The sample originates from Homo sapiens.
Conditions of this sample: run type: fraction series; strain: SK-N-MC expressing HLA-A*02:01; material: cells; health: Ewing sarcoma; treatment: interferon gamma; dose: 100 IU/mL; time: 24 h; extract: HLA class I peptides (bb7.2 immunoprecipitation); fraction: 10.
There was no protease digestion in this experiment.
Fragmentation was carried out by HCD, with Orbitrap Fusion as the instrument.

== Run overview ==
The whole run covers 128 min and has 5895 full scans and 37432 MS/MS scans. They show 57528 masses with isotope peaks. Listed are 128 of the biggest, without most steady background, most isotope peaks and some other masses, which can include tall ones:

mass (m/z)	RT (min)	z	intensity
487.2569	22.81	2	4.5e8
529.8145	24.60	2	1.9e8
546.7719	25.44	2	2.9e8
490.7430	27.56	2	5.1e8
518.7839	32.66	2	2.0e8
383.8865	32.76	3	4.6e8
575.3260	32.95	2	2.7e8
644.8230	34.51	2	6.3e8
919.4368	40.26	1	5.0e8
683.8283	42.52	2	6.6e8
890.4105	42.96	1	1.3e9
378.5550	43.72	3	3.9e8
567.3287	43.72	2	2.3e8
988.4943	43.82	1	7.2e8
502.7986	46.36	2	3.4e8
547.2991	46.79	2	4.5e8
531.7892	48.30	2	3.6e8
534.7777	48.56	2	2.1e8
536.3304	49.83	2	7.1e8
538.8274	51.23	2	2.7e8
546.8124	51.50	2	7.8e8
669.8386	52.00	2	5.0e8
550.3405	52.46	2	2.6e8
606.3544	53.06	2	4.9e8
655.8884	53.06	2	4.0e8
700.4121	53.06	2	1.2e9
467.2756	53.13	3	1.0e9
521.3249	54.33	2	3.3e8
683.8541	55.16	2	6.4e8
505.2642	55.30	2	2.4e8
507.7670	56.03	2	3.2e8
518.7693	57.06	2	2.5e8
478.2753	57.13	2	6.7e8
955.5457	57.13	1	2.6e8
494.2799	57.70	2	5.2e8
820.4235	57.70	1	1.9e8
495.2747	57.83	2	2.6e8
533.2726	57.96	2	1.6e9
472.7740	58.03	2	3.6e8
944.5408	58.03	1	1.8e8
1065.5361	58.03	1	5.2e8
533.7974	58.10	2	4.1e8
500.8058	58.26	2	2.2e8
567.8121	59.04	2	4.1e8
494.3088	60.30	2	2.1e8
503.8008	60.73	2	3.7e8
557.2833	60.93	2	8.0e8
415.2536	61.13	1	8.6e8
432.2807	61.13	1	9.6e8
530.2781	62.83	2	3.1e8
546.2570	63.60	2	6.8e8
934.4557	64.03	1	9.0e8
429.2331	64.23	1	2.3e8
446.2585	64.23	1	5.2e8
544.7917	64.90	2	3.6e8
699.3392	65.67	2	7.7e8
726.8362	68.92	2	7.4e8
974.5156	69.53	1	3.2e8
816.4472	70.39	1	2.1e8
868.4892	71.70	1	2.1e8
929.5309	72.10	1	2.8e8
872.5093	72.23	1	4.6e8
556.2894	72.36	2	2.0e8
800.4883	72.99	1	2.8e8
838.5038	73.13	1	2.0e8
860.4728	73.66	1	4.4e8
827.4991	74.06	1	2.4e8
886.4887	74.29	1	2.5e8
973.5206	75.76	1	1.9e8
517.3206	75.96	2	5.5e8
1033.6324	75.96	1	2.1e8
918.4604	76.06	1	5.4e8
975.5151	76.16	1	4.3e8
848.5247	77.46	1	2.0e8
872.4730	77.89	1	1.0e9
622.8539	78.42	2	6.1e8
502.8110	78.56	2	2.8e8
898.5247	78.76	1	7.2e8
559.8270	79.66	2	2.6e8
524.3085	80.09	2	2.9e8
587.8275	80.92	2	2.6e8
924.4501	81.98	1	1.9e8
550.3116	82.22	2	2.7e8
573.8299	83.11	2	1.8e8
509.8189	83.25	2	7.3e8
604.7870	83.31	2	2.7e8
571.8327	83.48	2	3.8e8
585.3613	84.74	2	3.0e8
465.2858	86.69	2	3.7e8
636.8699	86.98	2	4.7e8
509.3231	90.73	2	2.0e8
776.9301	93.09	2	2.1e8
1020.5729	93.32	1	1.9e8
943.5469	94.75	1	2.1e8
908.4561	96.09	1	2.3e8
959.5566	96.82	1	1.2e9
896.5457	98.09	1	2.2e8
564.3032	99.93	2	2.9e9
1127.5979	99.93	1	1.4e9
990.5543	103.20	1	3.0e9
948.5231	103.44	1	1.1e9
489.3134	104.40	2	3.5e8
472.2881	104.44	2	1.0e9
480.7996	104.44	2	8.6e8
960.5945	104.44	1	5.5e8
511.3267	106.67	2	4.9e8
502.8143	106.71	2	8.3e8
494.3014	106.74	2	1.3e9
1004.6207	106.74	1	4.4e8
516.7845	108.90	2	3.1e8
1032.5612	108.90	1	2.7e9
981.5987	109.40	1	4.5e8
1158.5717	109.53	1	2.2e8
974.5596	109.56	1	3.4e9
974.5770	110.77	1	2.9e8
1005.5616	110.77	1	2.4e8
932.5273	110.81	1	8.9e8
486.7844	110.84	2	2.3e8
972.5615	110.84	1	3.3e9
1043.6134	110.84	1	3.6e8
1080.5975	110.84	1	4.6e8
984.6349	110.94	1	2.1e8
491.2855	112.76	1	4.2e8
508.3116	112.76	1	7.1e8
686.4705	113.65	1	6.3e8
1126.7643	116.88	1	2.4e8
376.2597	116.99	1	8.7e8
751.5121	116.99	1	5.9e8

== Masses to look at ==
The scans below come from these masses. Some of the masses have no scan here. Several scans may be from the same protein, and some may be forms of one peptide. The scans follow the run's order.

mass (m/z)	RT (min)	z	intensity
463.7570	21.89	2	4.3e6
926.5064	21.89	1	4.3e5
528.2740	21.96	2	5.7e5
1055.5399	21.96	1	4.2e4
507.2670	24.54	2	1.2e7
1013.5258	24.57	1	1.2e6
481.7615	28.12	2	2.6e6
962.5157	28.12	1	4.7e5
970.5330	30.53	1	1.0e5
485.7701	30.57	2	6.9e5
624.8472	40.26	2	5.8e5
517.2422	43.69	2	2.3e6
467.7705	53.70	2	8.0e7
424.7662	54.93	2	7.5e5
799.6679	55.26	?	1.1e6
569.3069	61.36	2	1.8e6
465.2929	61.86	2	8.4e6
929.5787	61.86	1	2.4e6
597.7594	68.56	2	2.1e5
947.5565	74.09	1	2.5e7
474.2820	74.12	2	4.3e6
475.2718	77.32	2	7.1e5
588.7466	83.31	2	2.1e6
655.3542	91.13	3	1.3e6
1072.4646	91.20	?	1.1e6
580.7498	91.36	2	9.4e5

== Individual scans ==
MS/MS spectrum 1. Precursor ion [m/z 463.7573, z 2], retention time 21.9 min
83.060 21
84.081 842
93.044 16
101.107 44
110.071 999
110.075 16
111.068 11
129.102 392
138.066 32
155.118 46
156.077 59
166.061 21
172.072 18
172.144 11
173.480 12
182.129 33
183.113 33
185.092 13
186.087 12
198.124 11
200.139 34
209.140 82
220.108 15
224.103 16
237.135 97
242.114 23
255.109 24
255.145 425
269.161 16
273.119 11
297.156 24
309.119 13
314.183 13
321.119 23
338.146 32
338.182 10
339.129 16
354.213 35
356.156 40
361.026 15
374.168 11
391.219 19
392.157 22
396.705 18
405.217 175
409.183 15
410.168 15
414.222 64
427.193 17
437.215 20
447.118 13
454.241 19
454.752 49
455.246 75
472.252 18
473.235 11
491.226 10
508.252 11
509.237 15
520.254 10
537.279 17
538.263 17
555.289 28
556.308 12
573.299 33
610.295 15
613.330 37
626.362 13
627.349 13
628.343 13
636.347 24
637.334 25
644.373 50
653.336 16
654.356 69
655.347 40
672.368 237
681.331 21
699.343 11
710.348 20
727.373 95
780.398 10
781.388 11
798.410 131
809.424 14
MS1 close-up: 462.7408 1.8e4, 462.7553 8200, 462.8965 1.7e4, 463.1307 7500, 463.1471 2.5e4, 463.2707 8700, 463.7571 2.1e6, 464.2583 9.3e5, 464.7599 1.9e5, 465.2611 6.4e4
Potential peptides:
  KANGTTVHV	high, 99%
Protein: Ribosomal protein uL24-like (RPL26L1, Q9UNX3) (or a close relative)
What each peak is: 84.081 imm K-NH3, 101.107 a1, 110.071 imm H, 172.072 int. NG, 172.144 a2, 182.129 b2-H2O, 183.113 b2-NH3, 186.087 int. AN, 200.139 b2, 237.135 y2-H2O, 255.109 int. NGT-H2O, 255.145 y2, 273.119 int. NGT, 297.156 b3-NH3, 314.183 b3, 338.182 int. TVH, 354.213 y3, 374.168 int. NGTT, 396.705 b8-NH3^2, 405.217 b8^2, 454.241 b5-H2O, 454.752 prec-H2O^2, 455.246 prec-NH3^2, 472.252 b5, 555.289 b6-H2O, 556.308 y5, 573.299 b6, 613.330 y6, 644.373 a7, 654.356 b7-H2O, 655.347 b7-NH3, 672.368 b7, 710.348 y7-NH3, 727.373 y7, 780.398 y8-H2O, 781.388 y8-NH3, 798.410 y8, 809.424 b8

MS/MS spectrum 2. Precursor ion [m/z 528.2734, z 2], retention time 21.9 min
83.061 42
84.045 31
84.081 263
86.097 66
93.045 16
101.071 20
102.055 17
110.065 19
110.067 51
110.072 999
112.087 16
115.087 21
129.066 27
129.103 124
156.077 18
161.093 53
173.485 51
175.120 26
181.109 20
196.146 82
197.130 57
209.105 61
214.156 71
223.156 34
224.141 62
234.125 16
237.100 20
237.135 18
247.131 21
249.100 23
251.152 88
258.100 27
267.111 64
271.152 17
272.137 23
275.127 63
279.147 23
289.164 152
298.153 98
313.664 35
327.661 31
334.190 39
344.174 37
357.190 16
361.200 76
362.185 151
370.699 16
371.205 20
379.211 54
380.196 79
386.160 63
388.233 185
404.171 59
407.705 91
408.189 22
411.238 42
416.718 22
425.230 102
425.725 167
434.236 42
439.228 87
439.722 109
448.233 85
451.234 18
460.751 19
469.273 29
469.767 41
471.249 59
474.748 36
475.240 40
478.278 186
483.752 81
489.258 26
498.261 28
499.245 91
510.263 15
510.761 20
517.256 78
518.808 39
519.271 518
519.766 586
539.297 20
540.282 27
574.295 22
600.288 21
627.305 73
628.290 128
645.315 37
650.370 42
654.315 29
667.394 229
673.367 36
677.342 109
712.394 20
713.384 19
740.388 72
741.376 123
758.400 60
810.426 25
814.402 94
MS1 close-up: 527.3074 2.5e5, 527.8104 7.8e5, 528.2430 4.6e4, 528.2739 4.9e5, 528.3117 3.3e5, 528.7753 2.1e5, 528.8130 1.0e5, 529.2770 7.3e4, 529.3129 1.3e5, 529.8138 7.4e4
Potential peptides:
  QLHHELHAA	high, 99%
Protein: DENN domain-containing protein 3 (DENND3, A2RUS2)
What each peak is: 84.045 imm E-H2O, 86.097 imm L/I, 101.071 a1, 102.055 imm E, 110.072 imm H, 161.093 y2, 181.109 int. HA-CO, 209.105 int. HA, 214.156 a2, 223.156 int. LH-CO, 224.141 b2-H2O, 247.131 int. HH-CO, 249.100 int. HE-H2O, 251.152 int. LH, 267.111 int. HE, 275.127 int. HH, 298.153 y3, 361.200 b3-H2O, 362.185 b3-NH3, 370.699 b6-H2O^2, 379.211 b3, 380.196 int. HEL, 386.160 int. HHE-H2O, 404.171 int. HHE, 407.705 y7^2, 411.238 y4, 439.228 b7-H2O^2, 439.722 b7-NH3^2, 448.233 b7^2, 451.234 int. ELHA, 474.748 b8-H2O^2, 475.240 b8-NH3^2, 483.752 b8^2, 498.261 b4-H2O, 499.245 b4-NH3, 517.256 int. LHHE, 519.271 prec-H2O^2, 519.766 prec-NH3^2, 540.282 y5, 627.305 b5-H2O, 628.290 b5-NH3, 645.315 b5, 677.342 y6, 740.388 b6-H2O, 741.376 b6-NH3, 758.400 b6, 814.402 y7

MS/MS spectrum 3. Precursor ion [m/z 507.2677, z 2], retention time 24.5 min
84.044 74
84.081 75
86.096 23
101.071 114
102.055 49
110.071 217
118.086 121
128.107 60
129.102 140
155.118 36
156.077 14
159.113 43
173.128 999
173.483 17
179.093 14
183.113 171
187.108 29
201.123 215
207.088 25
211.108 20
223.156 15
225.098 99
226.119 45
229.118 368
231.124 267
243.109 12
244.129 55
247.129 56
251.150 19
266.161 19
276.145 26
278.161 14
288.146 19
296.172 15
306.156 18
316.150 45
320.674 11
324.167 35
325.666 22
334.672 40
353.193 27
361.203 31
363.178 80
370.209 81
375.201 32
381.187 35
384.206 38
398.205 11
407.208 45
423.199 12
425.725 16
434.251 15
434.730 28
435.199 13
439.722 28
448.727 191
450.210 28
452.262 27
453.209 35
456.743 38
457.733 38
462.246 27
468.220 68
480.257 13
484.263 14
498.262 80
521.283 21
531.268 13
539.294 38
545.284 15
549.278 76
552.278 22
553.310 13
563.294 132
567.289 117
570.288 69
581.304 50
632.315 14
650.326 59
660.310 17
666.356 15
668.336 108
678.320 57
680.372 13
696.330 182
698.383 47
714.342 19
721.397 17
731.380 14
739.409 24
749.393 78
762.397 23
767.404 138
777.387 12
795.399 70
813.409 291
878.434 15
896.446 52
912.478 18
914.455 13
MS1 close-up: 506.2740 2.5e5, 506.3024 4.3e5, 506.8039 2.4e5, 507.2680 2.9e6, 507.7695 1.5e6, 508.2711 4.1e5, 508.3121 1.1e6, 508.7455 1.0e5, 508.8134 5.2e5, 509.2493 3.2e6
Potential peptides:
  TVDKHSVEV	high, 99%
Protein: Eukaryotic translation initiation factor 3 subunit F (EIF3F, O00303)
What each peak is: 84.044 imm E-H2O, 84.081 imm K-NH3, 102.055 imm E, 110.071 imm H, 118.086 y1, 159.113 int. SV-CO, 173.128 a2, 183.113 b2-H2O, 187.108 int. SV, 201.123 b2, 207.088 int. HS-H2O, 225.098 int. HS, 229.118 y2-H2O, 244.129 int. DK, 247.129 y2, 266.161 int. KH, 306.156 int. HSV-H2O, 316.150 b3, 324.167 int. HSV, 325.666 b6-H2O^2, 334.672 b6^2, 353.193 int. KHS, 375.201 b7-H2O^2, 381.187 int. DKH, 384.206 b7^2, 398.205 y7-H2O^2, 407.208 y7^2, 439.722 b8-H2O^2, 448.727 b8^2, 452.262 int. KHSV, 453.209 int. HSVE, 456.743 y8^2, 468.220 int. DKHS, 480.257 int. VDKH, 498.262 prec-H2O^2, 552.278 y5-H2O, 553.310 a5, 563.294 b5-H2O, 570.288 y5, 581.304 b5, 650.326 b6-H2O, 668.336 b6, 680.372 y6-H2O, 698.383 y6, 739.409 a7, 749.393 b7-H2O, 767.404 b7, 795.399 y7-H2O, 813.409 y7, 878.434 b8-H2O, 896.446 b8, 912.478 y8

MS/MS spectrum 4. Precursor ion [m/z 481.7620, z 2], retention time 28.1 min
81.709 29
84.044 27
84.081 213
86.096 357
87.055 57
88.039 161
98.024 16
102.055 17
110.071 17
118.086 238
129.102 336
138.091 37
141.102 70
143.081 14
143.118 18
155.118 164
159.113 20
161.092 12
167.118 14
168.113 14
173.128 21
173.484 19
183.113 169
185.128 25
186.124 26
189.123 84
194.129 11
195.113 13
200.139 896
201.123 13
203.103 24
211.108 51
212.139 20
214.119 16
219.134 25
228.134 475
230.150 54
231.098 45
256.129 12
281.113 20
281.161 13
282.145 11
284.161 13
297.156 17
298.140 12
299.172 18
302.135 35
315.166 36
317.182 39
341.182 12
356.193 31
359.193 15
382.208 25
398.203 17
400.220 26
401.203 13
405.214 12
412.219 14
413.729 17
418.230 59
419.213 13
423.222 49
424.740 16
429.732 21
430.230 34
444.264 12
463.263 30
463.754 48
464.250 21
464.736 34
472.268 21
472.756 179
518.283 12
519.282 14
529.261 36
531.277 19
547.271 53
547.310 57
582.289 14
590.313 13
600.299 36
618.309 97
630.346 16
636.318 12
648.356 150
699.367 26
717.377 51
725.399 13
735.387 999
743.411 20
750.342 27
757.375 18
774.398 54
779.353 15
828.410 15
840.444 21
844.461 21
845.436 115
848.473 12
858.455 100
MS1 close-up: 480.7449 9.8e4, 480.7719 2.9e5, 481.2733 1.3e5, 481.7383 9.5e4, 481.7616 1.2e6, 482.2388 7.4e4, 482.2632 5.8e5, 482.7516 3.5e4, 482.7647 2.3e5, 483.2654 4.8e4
Potential peptides:
  NLSTKTEAV	high, 99%
Protein: Splicing regulatory glutamine/lysine-rich protein 1 (SREK1, Q8WXA9)
What each peak is: 84.044 imm E-H2O, 84.081 imm K-NH3, 86.096 imm L/I, 87.055 a1, 102.055 imm E, 118.086 y1, 173.128 int. LS-CO, 183.113 int. LS-H2O, 189.123 y2, 200.139 a2, 201.123 int. LS, 203.103 int. TE-CO, 211.108 b2-NH3, 212.139 int. TK-H2O, 228.134 b2, 230.150 int. TK, 231.098 int. TE, 297.156 b3-H2O, 298.140 b3-NH3, 299.172 int. STK-H2O, 302.135 int. TEA, 315.166 b3, 317.182 int. STK, 359.193 y7-H2O^2, 398.203 b4-H2O, 401.203 y4-H2O, 418.230 int. STKT, 419.213 y4, 423.222 b8^2, 424.740 y8^2, 430.230 int. KTEA, 472.756 prec-H2O^2, 547.310 y5, 630.346 y6-H2O, 648.356 y6, 717.377 y7-H2O, 735.387 y7, 757.375 b7-NH3, 774.398 b7, 828.410 b8-NH3, 845.436 b8, 848.473 y8

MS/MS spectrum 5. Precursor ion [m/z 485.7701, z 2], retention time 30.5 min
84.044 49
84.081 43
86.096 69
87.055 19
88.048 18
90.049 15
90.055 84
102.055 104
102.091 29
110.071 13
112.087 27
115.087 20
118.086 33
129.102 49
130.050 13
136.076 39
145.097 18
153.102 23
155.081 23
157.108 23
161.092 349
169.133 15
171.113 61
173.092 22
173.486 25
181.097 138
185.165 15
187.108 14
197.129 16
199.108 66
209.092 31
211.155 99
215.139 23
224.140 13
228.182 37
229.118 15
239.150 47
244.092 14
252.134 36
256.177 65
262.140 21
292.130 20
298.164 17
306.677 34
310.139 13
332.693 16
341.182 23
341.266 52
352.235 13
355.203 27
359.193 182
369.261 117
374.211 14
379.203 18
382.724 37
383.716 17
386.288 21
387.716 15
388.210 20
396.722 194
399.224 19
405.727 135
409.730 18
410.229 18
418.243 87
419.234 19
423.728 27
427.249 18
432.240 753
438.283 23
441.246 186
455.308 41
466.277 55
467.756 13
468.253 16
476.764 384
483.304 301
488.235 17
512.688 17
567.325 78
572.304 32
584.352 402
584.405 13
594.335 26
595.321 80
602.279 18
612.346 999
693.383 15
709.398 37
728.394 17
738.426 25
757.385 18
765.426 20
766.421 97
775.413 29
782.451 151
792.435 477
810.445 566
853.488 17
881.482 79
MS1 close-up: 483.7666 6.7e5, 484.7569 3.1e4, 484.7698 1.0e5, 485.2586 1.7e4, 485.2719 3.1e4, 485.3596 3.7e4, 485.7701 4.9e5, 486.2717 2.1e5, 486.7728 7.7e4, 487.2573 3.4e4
Potential peptides:
  RVINEPTAA	high, 99%
Protein: Stress-70 protein, mitochondrial (HSPA9, P38646) (or a close relative)
What each peak is: 84.044 imm E-H2O, 86.096 imm L/I, 87.055 imm N, 90.055 y1, 102.055 imm E, 112.087 imm R-NH3, 145.097 int. TA-CO, 155.081 int. TA-H2O, 161.092 y2, 171.113 int. PT-CO, 173.092 int. TA, 181.097 int. PT-H2O, 199.108 int. PT, 228.182 a2, 239.150 b2-NH3, 244.092 int. NE, 256.177 b2, 262.140 y3, 298.164 b5-NH3^2, 306.677 b5^2, 341.182 y4-H2O, 341.266 a3, 352.235 b3-NH3, 355.203 b6^2, 359.193 y4, 369.261 b3, 396.722 b7-H2O^2, 405.727 b7^2, 432.240 b8-H2O^2, 441.246 b8^2, 455.308 a4, 466.277 b4-NH3, 476.764 prec-H2O^2, 483.304 b4, 488.235 y5, 584.352 a5, 594.335 b5-H2O, 595.321 b5-NH3, 602.279 y6, 612.346 b5, 709.398 b6, 782.451 a7, 792.435 b7-H2O, 810.445 b7, 853.488 a8, 881.482 b8

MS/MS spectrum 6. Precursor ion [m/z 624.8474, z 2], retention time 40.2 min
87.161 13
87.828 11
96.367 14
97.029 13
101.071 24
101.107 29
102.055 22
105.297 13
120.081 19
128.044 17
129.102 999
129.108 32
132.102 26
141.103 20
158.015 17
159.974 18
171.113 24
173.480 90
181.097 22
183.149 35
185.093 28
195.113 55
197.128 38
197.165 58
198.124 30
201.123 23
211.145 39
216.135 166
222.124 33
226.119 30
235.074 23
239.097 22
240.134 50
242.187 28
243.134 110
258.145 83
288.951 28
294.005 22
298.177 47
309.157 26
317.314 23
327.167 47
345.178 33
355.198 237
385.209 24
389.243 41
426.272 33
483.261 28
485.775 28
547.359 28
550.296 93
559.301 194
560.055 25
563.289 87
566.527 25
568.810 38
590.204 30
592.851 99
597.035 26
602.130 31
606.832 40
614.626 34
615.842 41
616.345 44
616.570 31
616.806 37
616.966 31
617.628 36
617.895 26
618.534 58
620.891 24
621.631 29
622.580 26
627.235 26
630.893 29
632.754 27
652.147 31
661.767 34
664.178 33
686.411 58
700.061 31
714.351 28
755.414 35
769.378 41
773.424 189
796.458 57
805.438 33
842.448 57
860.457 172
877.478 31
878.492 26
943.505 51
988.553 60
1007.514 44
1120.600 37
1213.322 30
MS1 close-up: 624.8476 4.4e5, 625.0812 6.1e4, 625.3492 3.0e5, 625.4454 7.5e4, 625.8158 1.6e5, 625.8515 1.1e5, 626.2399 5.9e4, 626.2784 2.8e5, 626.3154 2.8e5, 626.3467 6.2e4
Potential peptides:
  KIM[+15.9949]SSPLSKEL	high, 99%
Protein: Ribosomal protein uL24-like (RPL26L1, Q9UNX3) (or a close relative)
What each peak is: 101.107 a1, 102.055 imm E, 132.102 y1, 242.187 b2, 243.134 y2-H2O, 298.177 int. SPL, 327.167 int. SKE-H2O, 345.178 int. SKE, 385.209 int. SSPL, 389.243 y3, 426.272 int. PLSK, 485.775 b9-H2O^2, 550.296 b10-H2O^2, 559.301 b10^2, 563.289 b5, 592.851 prec-CH4SO^2, 615.842 prec-H2O^2, 616.345 prec-H2O^2 iso1, 686.411 y6, 755.414 b7-H2O, 773.424 b7, 796.458 b8-CH4SO, 842.448 b8-H2O, 860.457 b8, 988.553 b9, 1007.514 y9, 1120.600 y10

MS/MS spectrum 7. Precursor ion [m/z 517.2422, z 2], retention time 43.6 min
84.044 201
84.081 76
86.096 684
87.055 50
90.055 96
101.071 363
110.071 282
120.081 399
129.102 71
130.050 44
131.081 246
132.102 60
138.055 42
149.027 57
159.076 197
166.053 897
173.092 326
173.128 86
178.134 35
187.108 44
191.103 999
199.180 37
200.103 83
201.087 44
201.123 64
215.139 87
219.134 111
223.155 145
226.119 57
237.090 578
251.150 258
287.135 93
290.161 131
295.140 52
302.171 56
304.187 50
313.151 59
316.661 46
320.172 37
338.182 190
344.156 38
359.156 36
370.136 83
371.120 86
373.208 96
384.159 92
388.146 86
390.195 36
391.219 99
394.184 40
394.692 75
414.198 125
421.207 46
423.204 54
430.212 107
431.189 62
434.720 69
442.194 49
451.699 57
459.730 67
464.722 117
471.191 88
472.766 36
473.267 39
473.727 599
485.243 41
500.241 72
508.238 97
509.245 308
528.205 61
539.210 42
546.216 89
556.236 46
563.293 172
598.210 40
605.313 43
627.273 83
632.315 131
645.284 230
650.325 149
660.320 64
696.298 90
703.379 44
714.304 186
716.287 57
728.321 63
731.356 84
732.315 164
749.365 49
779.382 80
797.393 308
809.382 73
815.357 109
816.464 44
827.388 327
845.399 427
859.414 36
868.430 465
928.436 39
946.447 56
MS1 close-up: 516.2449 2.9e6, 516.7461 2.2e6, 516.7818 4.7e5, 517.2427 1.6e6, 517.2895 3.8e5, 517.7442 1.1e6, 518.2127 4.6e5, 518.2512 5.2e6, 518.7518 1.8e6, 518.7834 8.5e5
Potential peptides:
  HLSPQSFAM[+15.9949]	high, 99%
Protein: 5'-3' exoribonuclease 1 (XRN1, Q8IZH2)
What each peak is: 84.044 imm Q-NH3, 86.096 imm L/I, 101.071 imm Q, 110.071 imm H, 120.081 imm F, 166.053 y1, 173.092 y2-CH4SO, 223.155 a2, 237.090 y2, 251.150 b2, 295.140 int. SPQ-H2O, 313.151 int. SPQ, 316.661 b6-H2O^2, 320.172 b3-H2O, 338.182 b3, 384.159 y3, 390.195 b7-H2O^2, 434.720 b8^2, 471.191 y4, 485.243 prec-CH4SO^2, 508.238 prec-H2O^2, 563.293 b5, 632.315 b6-H2O, 650.325 b6, 696.298 y6, 779.382 b7-H2O, 797.393 b7, 868.430 b8

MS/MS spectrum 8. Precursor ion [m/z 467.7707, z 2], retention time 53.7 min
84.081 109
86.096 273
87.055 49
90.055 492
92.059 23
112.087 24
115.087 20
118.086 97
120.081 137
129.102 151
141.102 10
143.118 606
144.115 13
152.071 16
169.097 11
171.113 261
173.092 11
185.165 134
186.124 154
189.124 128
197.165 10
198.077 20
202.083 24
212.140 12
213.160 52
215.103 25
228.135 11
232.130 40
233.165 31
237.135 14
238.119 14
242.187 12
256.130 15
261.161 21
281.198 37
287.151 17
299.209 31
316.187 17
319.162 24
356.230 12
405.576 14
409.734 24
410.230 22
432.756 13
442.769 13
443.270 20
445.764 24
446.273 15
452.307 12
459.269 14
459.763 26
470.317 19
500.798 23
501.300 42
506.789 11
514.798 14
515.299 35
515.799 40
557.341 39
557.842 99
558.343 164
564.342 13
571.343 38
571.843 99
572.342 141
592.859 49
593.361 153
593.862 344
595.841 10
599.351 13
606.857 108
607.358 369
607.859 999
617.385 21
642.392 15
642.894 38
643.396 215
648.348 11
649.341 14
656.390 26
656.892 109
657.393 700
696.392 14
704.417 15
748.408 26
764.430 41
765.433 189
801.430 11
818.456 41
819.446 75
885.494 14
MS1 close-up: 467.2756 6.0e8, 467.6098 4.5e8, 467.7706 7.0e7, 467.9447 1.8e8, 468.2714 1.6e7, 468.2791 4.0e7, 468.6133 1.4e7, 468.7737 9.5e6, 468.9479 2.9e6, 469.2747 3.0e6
Potential peptides: unidentified

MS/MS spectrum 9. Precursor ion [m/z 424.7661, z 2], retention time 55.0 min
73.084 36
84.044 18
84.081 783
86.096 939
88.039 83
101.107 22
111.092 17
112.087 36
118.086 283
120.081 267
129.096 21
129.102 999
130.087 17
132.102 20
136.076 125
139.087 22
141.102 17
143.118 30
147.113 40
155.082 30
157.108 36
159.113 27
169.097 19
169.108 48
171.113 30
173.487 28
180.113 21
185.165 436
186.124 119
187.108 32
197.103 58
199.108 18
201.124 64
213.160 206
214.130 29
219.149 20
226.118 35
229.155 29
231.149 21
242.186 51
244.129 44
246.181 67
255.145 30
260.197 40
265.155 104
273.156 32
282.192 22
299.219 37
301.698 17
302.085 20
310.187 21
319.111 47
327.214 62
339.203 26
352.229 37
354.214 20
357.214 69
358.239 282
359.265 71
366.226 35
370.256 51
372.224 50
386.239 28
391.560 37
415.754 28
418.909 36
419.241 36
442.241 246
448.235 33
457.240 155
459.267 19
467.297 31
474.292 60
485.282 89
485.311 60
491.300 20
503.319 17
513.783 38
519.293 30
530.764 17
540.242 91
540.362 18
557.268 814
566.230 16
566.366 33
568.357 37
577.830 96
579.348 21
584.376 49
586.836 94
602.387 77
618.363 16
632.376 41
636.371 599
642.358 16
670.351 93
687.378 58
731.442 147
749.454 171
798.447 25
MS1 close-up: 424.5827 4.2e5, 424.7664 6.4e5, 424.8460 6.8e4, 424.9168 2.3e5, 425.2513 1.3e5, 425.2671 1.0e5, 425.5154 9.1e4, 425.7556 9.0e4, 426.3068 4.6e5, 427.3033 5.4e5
Potential peptides:
  VLGKSVFV	fairly high, 95%
Protein: 5'-3' exoribonuclease 1 (XRN1, Q8IZH2)
What each peak is: 84.081 imm K-NH3, 86.096 imm L/I, 101.107 imm K, 118.086 y1, 120.081 imm F, 185.165 a2, 213.160 b2, 242.186 a3, 255.145 int. GKS-H2O, 265.155 y2, 273.156 int. GKS, 366.226 b7^2, 372.224 int. GKSV, 386.239 int. LGKS, 467.297 b5-H2O, 485.311 b5, 566.366 b6-H2O, 579.348 y5, 584.376 b6, 618.363 y6-H2O, 636.371 y6, 731.442 b7, 749.454 y7
Another precursor seems to contribute: RGLDDIKDLKV (3+), giving 214.130 b2, 246.181 y2, 327.214 b3, 359.265 y3, 442.241 b4, 474.292 y4, 557.268 b5, 602.387 y5, 670.351 b6, 798.447 b7

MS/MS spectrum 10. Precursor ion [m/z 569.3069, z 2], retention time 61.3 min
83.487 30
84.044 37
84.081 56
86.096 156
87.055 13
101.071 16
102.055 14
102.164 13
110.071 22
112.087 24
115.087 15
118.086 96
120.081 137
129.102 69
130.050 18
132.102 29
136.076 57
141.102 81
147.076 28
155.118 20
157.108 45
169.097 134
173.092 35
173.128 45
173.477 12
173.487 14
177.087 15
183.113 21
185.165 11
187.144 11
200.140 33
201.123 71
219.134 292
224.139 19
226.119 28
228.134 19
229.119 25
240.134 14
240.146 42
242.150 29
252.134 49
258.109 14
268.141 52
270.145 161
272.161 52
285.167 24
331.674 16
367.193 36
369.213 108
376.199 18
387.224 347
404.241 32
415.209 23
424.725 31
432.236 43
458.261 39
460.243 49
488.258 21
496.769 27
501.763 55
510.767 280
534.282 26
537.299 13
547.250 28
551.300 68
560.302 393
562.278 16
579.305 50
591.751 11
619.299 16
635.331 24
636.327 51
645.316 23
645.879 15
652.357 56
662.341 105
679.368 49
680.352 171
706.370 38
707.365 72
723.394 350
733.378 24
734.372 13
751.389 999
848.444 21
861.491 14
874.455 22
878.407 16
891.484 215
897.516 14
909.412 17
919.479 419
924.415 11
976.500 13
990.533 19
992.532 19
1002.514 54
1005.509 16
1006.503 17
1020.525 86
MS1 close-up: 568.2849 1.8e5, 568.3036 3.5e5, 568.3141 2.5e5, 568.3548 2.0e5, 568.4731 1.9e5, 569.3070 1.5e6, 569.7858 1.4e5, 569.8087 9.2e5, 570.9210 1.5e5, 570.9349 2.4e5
Potential peptides:
  RQFFTAPATV	high, 99%
Protein: Transmembrane and ubiquitin-like domain-containing protein 2 (TMUB2, Q71RG4)
What each peak is: 84.044 imm Q-NH3, 101.071 imm Q, 112.087 imm R-NH3, 118.086 y1, 120.081 imm F, 141.102 int. AP-CO, 169.097 int. AP, 173.092 int. TA, 201.123 y2-H2O, 219.134 y2, 240.134 int. APA, 252.134 int. TAP-H2O, 268.141 b2-NH3, 270.145 int. TAP, 272.161 y3-H2O, 285.167 b2, 331.674 b5-H2O^2, 367.193 b6-H2O^2, 369.213 y4-H2O, 376.199 b6^2, 387.224 y4, 404.241 a3, 415.209 b3-NH3, 424.725 b7^2, 432.236 b3, 458.261 y5, 460.243 b8^2, 501.763 b9-H2O^2, 510.767 b9^2, 560.302 prec-H2O^2, 562.278 b4-NH3, 579.305 b4, 652.357 a5, 662.341 b5-H2O, 680.352 b5, 723.394 a6, 733.378 b6-H2O, 751.389 b6, 848.444 b7, 891.484 a8, 919.479 b8, 992.532 a9, 1002.514 b9-H2O, 1020.525 b9

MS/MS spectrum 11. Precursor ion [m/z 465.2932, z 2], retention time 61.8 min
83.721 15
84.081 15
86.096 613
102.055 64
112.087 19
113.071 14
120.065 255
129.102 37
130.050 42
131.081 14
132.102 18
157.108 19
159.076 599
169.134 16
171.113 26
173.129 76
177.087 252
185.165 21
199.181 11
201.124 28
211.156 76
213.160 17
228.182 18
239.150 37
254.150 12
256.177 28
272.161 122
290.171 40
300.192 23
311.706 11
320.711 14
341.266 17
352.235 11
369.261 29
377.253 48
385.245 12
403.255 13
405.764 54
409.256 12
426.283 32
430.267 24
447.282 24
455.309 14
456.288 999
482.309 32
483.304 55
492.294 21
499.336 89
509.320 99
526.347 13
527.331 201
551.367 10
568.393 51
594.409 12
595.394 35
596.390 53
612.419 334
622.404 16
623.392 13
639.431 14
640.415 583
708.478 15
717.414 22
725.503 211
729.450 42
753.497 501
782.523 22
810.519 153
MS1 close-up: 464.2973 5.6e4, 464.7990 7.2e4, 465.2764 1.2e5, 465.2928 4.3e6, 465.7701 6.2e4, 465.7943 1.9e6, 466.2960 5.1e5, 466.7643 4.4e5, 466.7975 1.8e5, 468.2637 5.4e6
Potential peptides:
  RVIGTLLGT	fairly high, 95%
Protein: Eukaryotic translation initiation factor 3 subunit F (EIF3F, O00303)
What each peak is: 86.096 imm L/I, 102.055 y1-H2O, 112.087 imm R-NH3, 120.065 y1, 159.076 y2-H2O, 171.113 int. IG, 177.087 y2, 185.165 int. VI-CO, 213.160 int. VI, 228.182 a2, 239.150 b2-NH3, 256.177 b2, 272.161 y3-H2O, 290.171 y3, 311.706 b6-H2O^2, 320.711 b6^2, 341.266 a3, 352.235 b3-NH3, 369.261 b3, 377.253 b7^2, 385.245 y4-H2O, 403.255 y4, 405.764 b8^2, 409.256 b4-NH3, 426.283 b4, 456.288 prec-H2O^2, 499.336 a5, 509.320 b5-H2O, 527.331 b5, 612.419 a6, 622.404 b6-H2O, 623.392 b6-NH3, 640.415 b6, 725.503 a7, 753.497 b7, 782.523 a8, 810.519 b8

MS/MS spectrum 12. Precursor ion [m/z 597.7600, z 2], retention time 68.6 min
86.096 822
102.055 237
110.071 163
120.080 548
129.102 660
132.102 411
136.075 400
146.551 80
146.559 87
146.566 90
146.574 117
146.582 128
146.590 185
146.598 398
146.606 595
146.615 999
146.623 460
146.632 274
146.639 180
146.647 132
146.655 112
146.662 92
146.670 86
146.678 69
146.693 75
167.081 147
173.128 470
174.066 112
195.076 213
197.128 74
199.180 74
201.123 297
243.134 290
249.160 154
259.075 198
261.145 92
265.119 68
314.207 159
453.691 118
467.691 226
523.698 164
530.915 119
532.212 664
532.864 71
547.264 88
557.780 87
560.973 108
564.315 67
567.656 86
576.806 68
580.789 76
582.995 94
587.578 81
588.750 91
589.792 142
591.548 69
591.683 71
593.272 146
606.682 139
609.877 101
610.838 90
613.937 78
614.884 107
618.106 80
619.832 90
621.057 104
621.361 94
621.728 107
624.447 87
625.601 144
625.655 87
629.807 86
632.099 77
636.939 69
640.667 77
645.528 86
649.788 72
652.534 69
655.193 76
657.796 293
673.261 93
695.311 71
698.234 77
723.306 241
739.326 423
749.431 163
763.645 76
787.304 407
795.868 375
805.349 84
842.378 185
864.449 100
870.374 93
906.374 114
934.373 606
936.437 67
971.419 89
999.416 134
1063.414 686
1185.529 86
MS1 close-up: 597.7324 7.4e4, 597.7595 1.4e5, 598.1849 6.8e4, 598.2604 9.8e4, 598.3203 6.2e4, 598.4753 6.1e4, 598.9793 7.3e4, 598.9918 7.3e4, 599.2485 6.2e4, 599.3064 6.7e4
Potential peptides:
  [-17.0265]-QM[+15.9949]EERNFEL	low, 60%
Protein: Centrosomal protein of 290 kDa (CEP290, O15078), if the peptide is right
What each peak is: 86.096 imm L/I, 102.055 imm E, 120.080 imm F, 132.102 y1, 195.076 b2-CH4SO, 243.134 y2-H2O, 259.075 b2, 261.145 y2, 467.691 b7^2, 523.698 b8-NH3^2, 532.212 b8^2, 547.264 int. ERNF, 588.750 prec-H2O^2, 673.261 b5, 723.306 b6-CH4SO, 787.304 b6, 870.374 b7-CH4SO, 906.374 a7, 934.373 b7, 936.437 y7, 999.416 b8-CH4SO, 1063.414 b8

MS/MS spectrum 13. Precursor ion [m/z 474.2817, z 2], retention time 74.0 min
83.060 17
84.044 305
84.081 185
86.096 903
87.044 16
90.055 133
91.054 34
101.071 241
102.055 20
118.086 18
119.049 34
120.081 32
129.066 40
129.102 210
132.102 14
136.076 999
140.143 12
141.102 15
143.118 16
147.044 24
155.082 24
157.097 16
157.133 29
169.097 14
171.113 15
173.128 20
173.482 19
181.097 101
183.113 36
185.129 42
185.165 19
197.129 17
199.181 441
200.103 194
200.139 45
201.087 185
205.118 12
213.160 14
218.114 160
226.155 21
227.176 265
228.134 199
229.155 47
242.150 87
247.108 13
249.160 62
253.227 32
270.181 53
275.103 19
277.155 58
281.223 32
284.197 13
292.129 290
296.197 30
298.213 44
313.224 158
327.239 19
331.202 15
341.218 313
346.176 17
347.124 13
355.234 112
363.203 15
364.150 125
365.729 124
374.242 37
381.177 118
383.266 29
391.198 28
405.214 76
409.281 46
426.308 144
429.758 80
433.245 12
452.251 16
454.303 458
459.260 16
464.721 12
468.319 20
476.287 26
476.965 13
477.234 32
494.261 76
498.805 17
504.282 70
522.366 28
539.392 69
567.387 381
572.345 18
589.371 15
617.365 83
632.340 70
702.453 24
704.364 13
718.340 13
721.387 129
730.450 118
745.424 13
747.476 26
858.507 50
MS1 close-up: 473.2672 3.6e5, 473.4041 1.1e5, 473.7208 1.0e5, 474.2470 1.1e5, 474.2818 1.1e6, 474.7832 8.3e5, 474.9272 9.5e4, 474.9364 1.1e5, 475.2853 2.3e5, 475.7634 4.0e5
Potential peptides:
  IIAGVIYQA	high, 99%
Protein: Mediator of RNA polymerase II transcription subunit 6 (MED6, O75586)
What each peak is: 84.044 imm Q-NH3, 86.096 imm L/I, 90.055 y1, 101.071 imm Q, 129.066 int. AG, 129.102 int. GV-CO, 136.076 imm Y, 157.097 int. GV, 157.133 int. IA-CO, 185.129 int. IA, 185.165 int. VI-CO, 199.181 a2, 200.103 y2-H2O, 201.087 y2-NH3, 213.160 int. VI, 218.114 y2, 227.176 b2, 228.134 int. AGV, 242.150 int. IAG, 249.160 int. IY-CO, 270.181 int. GVI, 277.155 int. IY, 292.129 int. YQ, 298.213 b3, 327.239 a4, 341.218 int. IAGV, 355.234 b4, 364.150 y3-NH3, 381.177 y3, 405.214 int. IYQ, 426.308 a5, 433.245 int. GVIY, 454.303 b5, 477.234 y4-NH3, 494.261 y4, 504.282 int. VIYQ, 539.392 a6, 567.387 b6, 702.453 a7, 704.364 y7-NH3, 721.387 y7, 730.450 b7, 858.507 b8

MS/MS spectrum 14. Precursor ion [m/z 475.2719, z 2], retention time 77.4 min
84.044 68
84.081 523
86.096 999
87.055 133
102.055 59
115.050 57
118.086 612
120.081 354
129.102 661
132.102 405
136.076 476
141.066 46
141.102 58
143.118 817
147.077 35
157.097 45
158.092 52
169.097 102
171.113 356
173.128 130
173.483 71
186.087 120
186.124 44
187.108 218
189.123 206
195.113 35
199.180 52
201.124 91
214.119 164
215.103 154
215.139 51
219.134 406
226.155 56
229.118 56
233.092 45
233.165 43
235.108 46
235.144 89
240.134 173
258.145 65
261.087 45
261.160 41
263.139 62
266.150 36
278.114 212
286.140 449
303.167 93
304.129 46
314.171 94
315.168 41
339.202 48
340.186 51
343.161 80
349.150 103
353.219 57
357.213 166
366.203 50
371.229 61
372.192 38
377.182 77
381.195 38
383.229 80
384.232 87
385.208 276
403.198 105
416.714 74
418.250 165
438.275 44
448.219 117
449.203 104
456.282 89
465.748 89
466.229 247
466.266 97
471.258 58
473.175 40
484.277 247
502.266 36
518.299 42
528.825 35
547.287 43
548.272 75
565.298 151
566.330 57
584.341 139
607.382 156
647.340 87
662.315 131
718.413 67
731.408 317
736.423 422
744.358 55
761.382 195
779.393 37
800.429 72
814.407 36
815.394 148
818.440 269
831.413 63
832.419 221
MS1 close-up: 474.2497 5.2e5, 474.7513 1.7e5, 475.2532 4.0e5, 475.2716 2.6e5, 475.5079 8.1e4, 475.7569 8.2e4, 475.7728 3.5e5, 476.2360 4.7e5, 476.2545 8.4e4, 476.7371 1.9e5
Potential peptides:
  GGVEKLFSL	high, 99%
Protein: Double-strand-break repair protein rad21 homolog (RAD21, O60216)
What each peak is: 84.044 imm E-H2O, 84.081 imm K-NH3, 86.096 imm L/I, 87.055 a2, 102.055 imm E, 115.050 b2, 120.081 imm F, 132.102 y1, 186.124 a3, 201.124 y2-H2O, 214.119 b3, 219.134 y2, 286.140 int. GVE, 315.168 a4, 339.202 int. VEK-H2O, 343.161 b4, 353.219 int. EKL-H2O, 357.213 int. VEK, 366.203 y3, 371.229 int. EKL, 418.250 y7^2, 466.266 prec-H2O^2, 471.258 b5, 518.299 int. EKLF, 566.330 b6-H2O, 584.341 b6, 607.382 y5, 718.413 y6-H2O, 731.408 b7, 736.423 y6, 800.429 b8-H2O, 818.440 b8

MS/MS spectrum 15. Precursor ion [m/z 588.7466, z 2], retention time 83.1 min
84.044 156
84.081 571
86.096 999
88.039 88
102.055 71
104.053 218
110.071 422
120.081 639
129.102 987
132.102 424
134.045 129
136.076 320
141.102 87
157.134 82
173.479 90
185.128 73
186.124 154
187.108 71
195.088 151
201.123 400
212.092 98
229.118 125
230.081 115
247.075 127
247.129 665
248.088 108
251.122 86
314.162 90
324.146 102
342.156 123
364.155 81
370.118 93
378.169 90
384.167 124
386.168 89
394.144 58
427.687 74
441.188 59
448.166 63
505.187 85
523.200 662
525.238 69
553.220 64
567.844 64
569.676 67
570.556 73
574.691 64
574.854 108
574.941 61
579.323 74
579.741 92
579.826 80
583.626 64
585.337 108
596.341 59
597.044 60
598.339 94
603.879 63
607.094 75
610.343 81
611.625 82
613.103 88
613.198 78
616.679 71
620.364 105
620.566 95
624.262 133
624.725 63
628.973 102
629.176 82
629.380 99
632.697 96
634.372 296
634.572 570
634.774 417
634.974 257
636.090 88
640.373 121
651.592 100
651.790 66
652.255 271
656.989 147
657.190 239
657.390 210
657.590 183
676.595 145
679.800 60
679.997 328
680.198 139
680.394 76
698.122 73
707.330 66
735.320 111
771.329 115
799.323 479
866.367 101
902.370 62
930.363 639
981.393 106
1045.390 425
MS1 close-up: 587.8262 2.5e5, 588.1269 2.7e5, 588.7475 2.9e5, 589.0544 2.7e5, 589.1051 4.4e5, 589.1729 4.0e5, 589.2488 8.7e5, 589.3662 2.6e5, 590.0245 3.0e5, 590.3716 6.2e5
Potential peptides:
  YM[+15.9949]HGFFMDI	high, 99%
Protein: Nucleolar protein 10 (NOL10, Q9BSC4)
What each peak is: 86.096 imm L/I, 88.039 imm D, 104.053 imm M, 110.071 imm H, 120.081 imm F, 132.102 y1, 136.076 imm Y, 229.118 y2-H2O, 247.129 y2, 342.156 int. HGF, 378.169 y3, 384.167 b3-CH4SO, 394.144 int. FMD, 441.188 b4-CH4SO, 448.166 b3, 505.187 b4, 523.200 b8^2, 525.238 y4, 579.741 prec-H2O^2, 624.262 a5, 652.255 b5, 735.320 b6-CH4SO, 771.329 a6, 799.323 b6, 866.367 b7-CH4SO, 902.370 a7, 930.363 b7, 981.393 b8-CH4SO, 1045.390 b8

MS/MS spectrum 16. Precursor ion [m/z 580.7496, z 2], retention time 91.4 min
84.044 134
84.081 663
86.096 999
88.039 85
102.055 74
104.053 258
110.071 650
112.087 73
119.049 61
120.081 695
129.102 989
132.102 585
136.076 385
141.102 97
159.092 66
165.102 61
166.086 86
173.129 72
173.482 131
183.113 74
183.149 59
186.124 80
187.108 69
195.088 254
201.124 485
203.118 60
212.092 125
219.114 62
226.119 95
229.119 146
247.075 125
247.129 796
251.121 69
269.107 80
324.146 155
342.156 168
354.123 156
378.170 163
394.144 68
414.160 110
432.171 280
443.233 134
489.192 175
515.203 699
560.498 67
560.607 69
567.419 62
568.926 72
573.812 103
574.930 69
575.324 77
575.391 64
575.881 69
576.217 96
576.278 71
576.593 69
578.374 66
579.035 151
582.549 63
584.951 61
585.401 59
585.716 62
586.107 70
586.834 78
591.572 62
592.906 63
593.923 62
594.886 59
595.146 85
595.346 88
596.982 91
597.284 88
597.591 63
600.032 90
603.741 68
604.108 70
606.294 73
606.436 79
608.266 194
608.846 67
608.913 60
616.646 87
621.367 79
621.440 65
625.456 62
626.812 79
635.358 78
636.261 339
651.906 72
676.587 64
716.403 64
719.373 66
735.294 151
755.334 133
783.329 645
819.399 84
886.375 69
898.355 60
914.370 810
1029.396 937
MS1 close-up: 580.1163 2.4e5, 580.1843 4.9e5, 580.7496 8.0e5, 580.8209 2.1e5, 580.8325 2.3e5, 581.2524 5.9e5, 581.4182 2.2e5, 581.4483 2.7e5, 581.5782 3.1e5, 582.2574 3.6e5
Against scan 15, the neutral mass is about 15.99 Da lighter. Shared peaks include scan 15's y1, y2 and y3. Shifted by that mass: that scan's b3 to 432.171, b4 to 489.192, b5 to 636.261, b6 to 783.329, b7 to 914.370.
Potential peptides:
  YMHGFFMDI	high, 99%
Protein: Nucleolar protein 10 (NOL10, Q9BSC4)
What each peak is: 86.096 imm L/I, 88.039 imm D, 104.053 imm M, 110.071 imm H, 120.081 imm F, 132.102 y1, 136.076 imm Y, 195.088 int. HG, 229.119 y2-H2O, 247.075 int. MD, 247.129 y2, 269.107 int. MH, 342.156 int. HGF, 378.170 y3, 394.144 int. FMD, 414.160 b3-H2O, 432.171 b3, 489.192 b4, 515.203 b8^2, 608.266 a5, 636.261 b5, 755.334 a6, 783.329 b6, 886.375 a7, 914.370 b7, 1029.396 b8

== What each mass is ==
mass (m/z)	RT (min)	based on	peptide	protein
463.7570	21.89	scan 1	KANGTTVHV	RPL26L1 (or a close relative)
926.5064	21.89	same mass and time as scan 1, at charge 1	KANGTTVHV	RPL26L1 (or a close relative)
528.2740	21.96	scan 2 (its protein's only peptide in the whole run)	QLHHELHAA	DENND3 (rests on one peptide)
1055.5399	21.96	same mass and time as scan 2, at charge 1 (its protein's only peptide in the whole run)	QLHHELHAA	DENND3 (rests on one peptide)
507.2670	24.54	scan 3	TVDKHSVEV	EIF3F
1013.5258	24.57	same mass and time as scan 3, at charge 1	TVDKHSVEV	EIF3F
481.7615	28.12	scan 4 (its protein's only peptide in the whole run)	NLSTKTEAV	SREK1 (rests on one peptide)
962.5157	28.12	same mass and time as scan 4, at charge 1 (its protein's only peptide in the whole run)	NLSTKTEAV	SREK1 (rests on one peptide)
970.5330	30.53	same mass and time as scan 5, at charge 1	RVINEPTAA	HSPA9 (or a close relative)
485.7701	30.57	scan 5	RVINEPTAA	HSPA9 (or a close relative)
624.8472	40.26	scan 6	KIM[+15.9949]SSPLSKEL	RPL26L1 (or a close relative)
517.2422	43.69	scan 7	HLSPQSFAM[+15.9949]	XRN1
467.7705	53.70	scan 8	unknown	-
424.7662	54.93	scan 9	VLGKSVFV	XRN1
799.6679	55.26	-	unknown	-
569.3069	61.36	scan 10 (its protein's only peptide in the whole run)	RQFFTAPATV	TMUB2 (rests on one peptide)
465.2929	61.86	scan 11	RVIGTLLGT	EIF3F
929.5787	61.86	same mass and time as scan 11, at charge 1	RVIGTLLGT	EIF3F
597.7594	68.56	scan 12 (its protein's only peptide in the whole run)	[-17.0265]-QM[+15.9949]EERNFEL (uncertain)	CEP290, if the peptide is right (rests on one peptide)
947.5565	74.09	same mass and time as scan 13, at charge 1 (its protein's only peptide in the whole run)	IIAGVIYQA	MED6 (rests on one peptide)
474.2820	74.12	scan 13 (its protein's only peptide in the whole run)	IIAGVIYQA	MED6 (rests on one peptide)
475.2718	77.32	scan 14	GGVEKLFSL	RAD21
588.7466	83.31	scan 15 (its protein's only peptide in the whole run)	YM[+15.9949]HGFFMDI	NOL10 (rests on one peptide)
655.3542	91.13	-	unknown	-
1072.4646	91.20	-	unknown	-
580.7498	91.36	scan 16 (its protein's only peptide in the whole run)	YMHGFFMDI	NOL10 (rests on one peptide)

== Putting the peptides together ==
- Scans 1 and 6: 2 peptides of Ribosomal protein uL24-like (RPL26L1, Q9UNX3). These scans cover residues 28-38 and 89-97 of its 145 residues. Each could also come from a close relative.
- Scans 3 and 11: 2 peptides of Eukaryotic translation initiation factor 3 subunit F (EIF3F, O00303). These scans cover residues 115-131 of its 357 residues.
- Scans 7 and 9: 2 peptides of 5'-3' exoribonuclease 1 (XRN1, Q8IZH2). These scans cover residues 710-717 and 1346-1354 of its 1706 residues.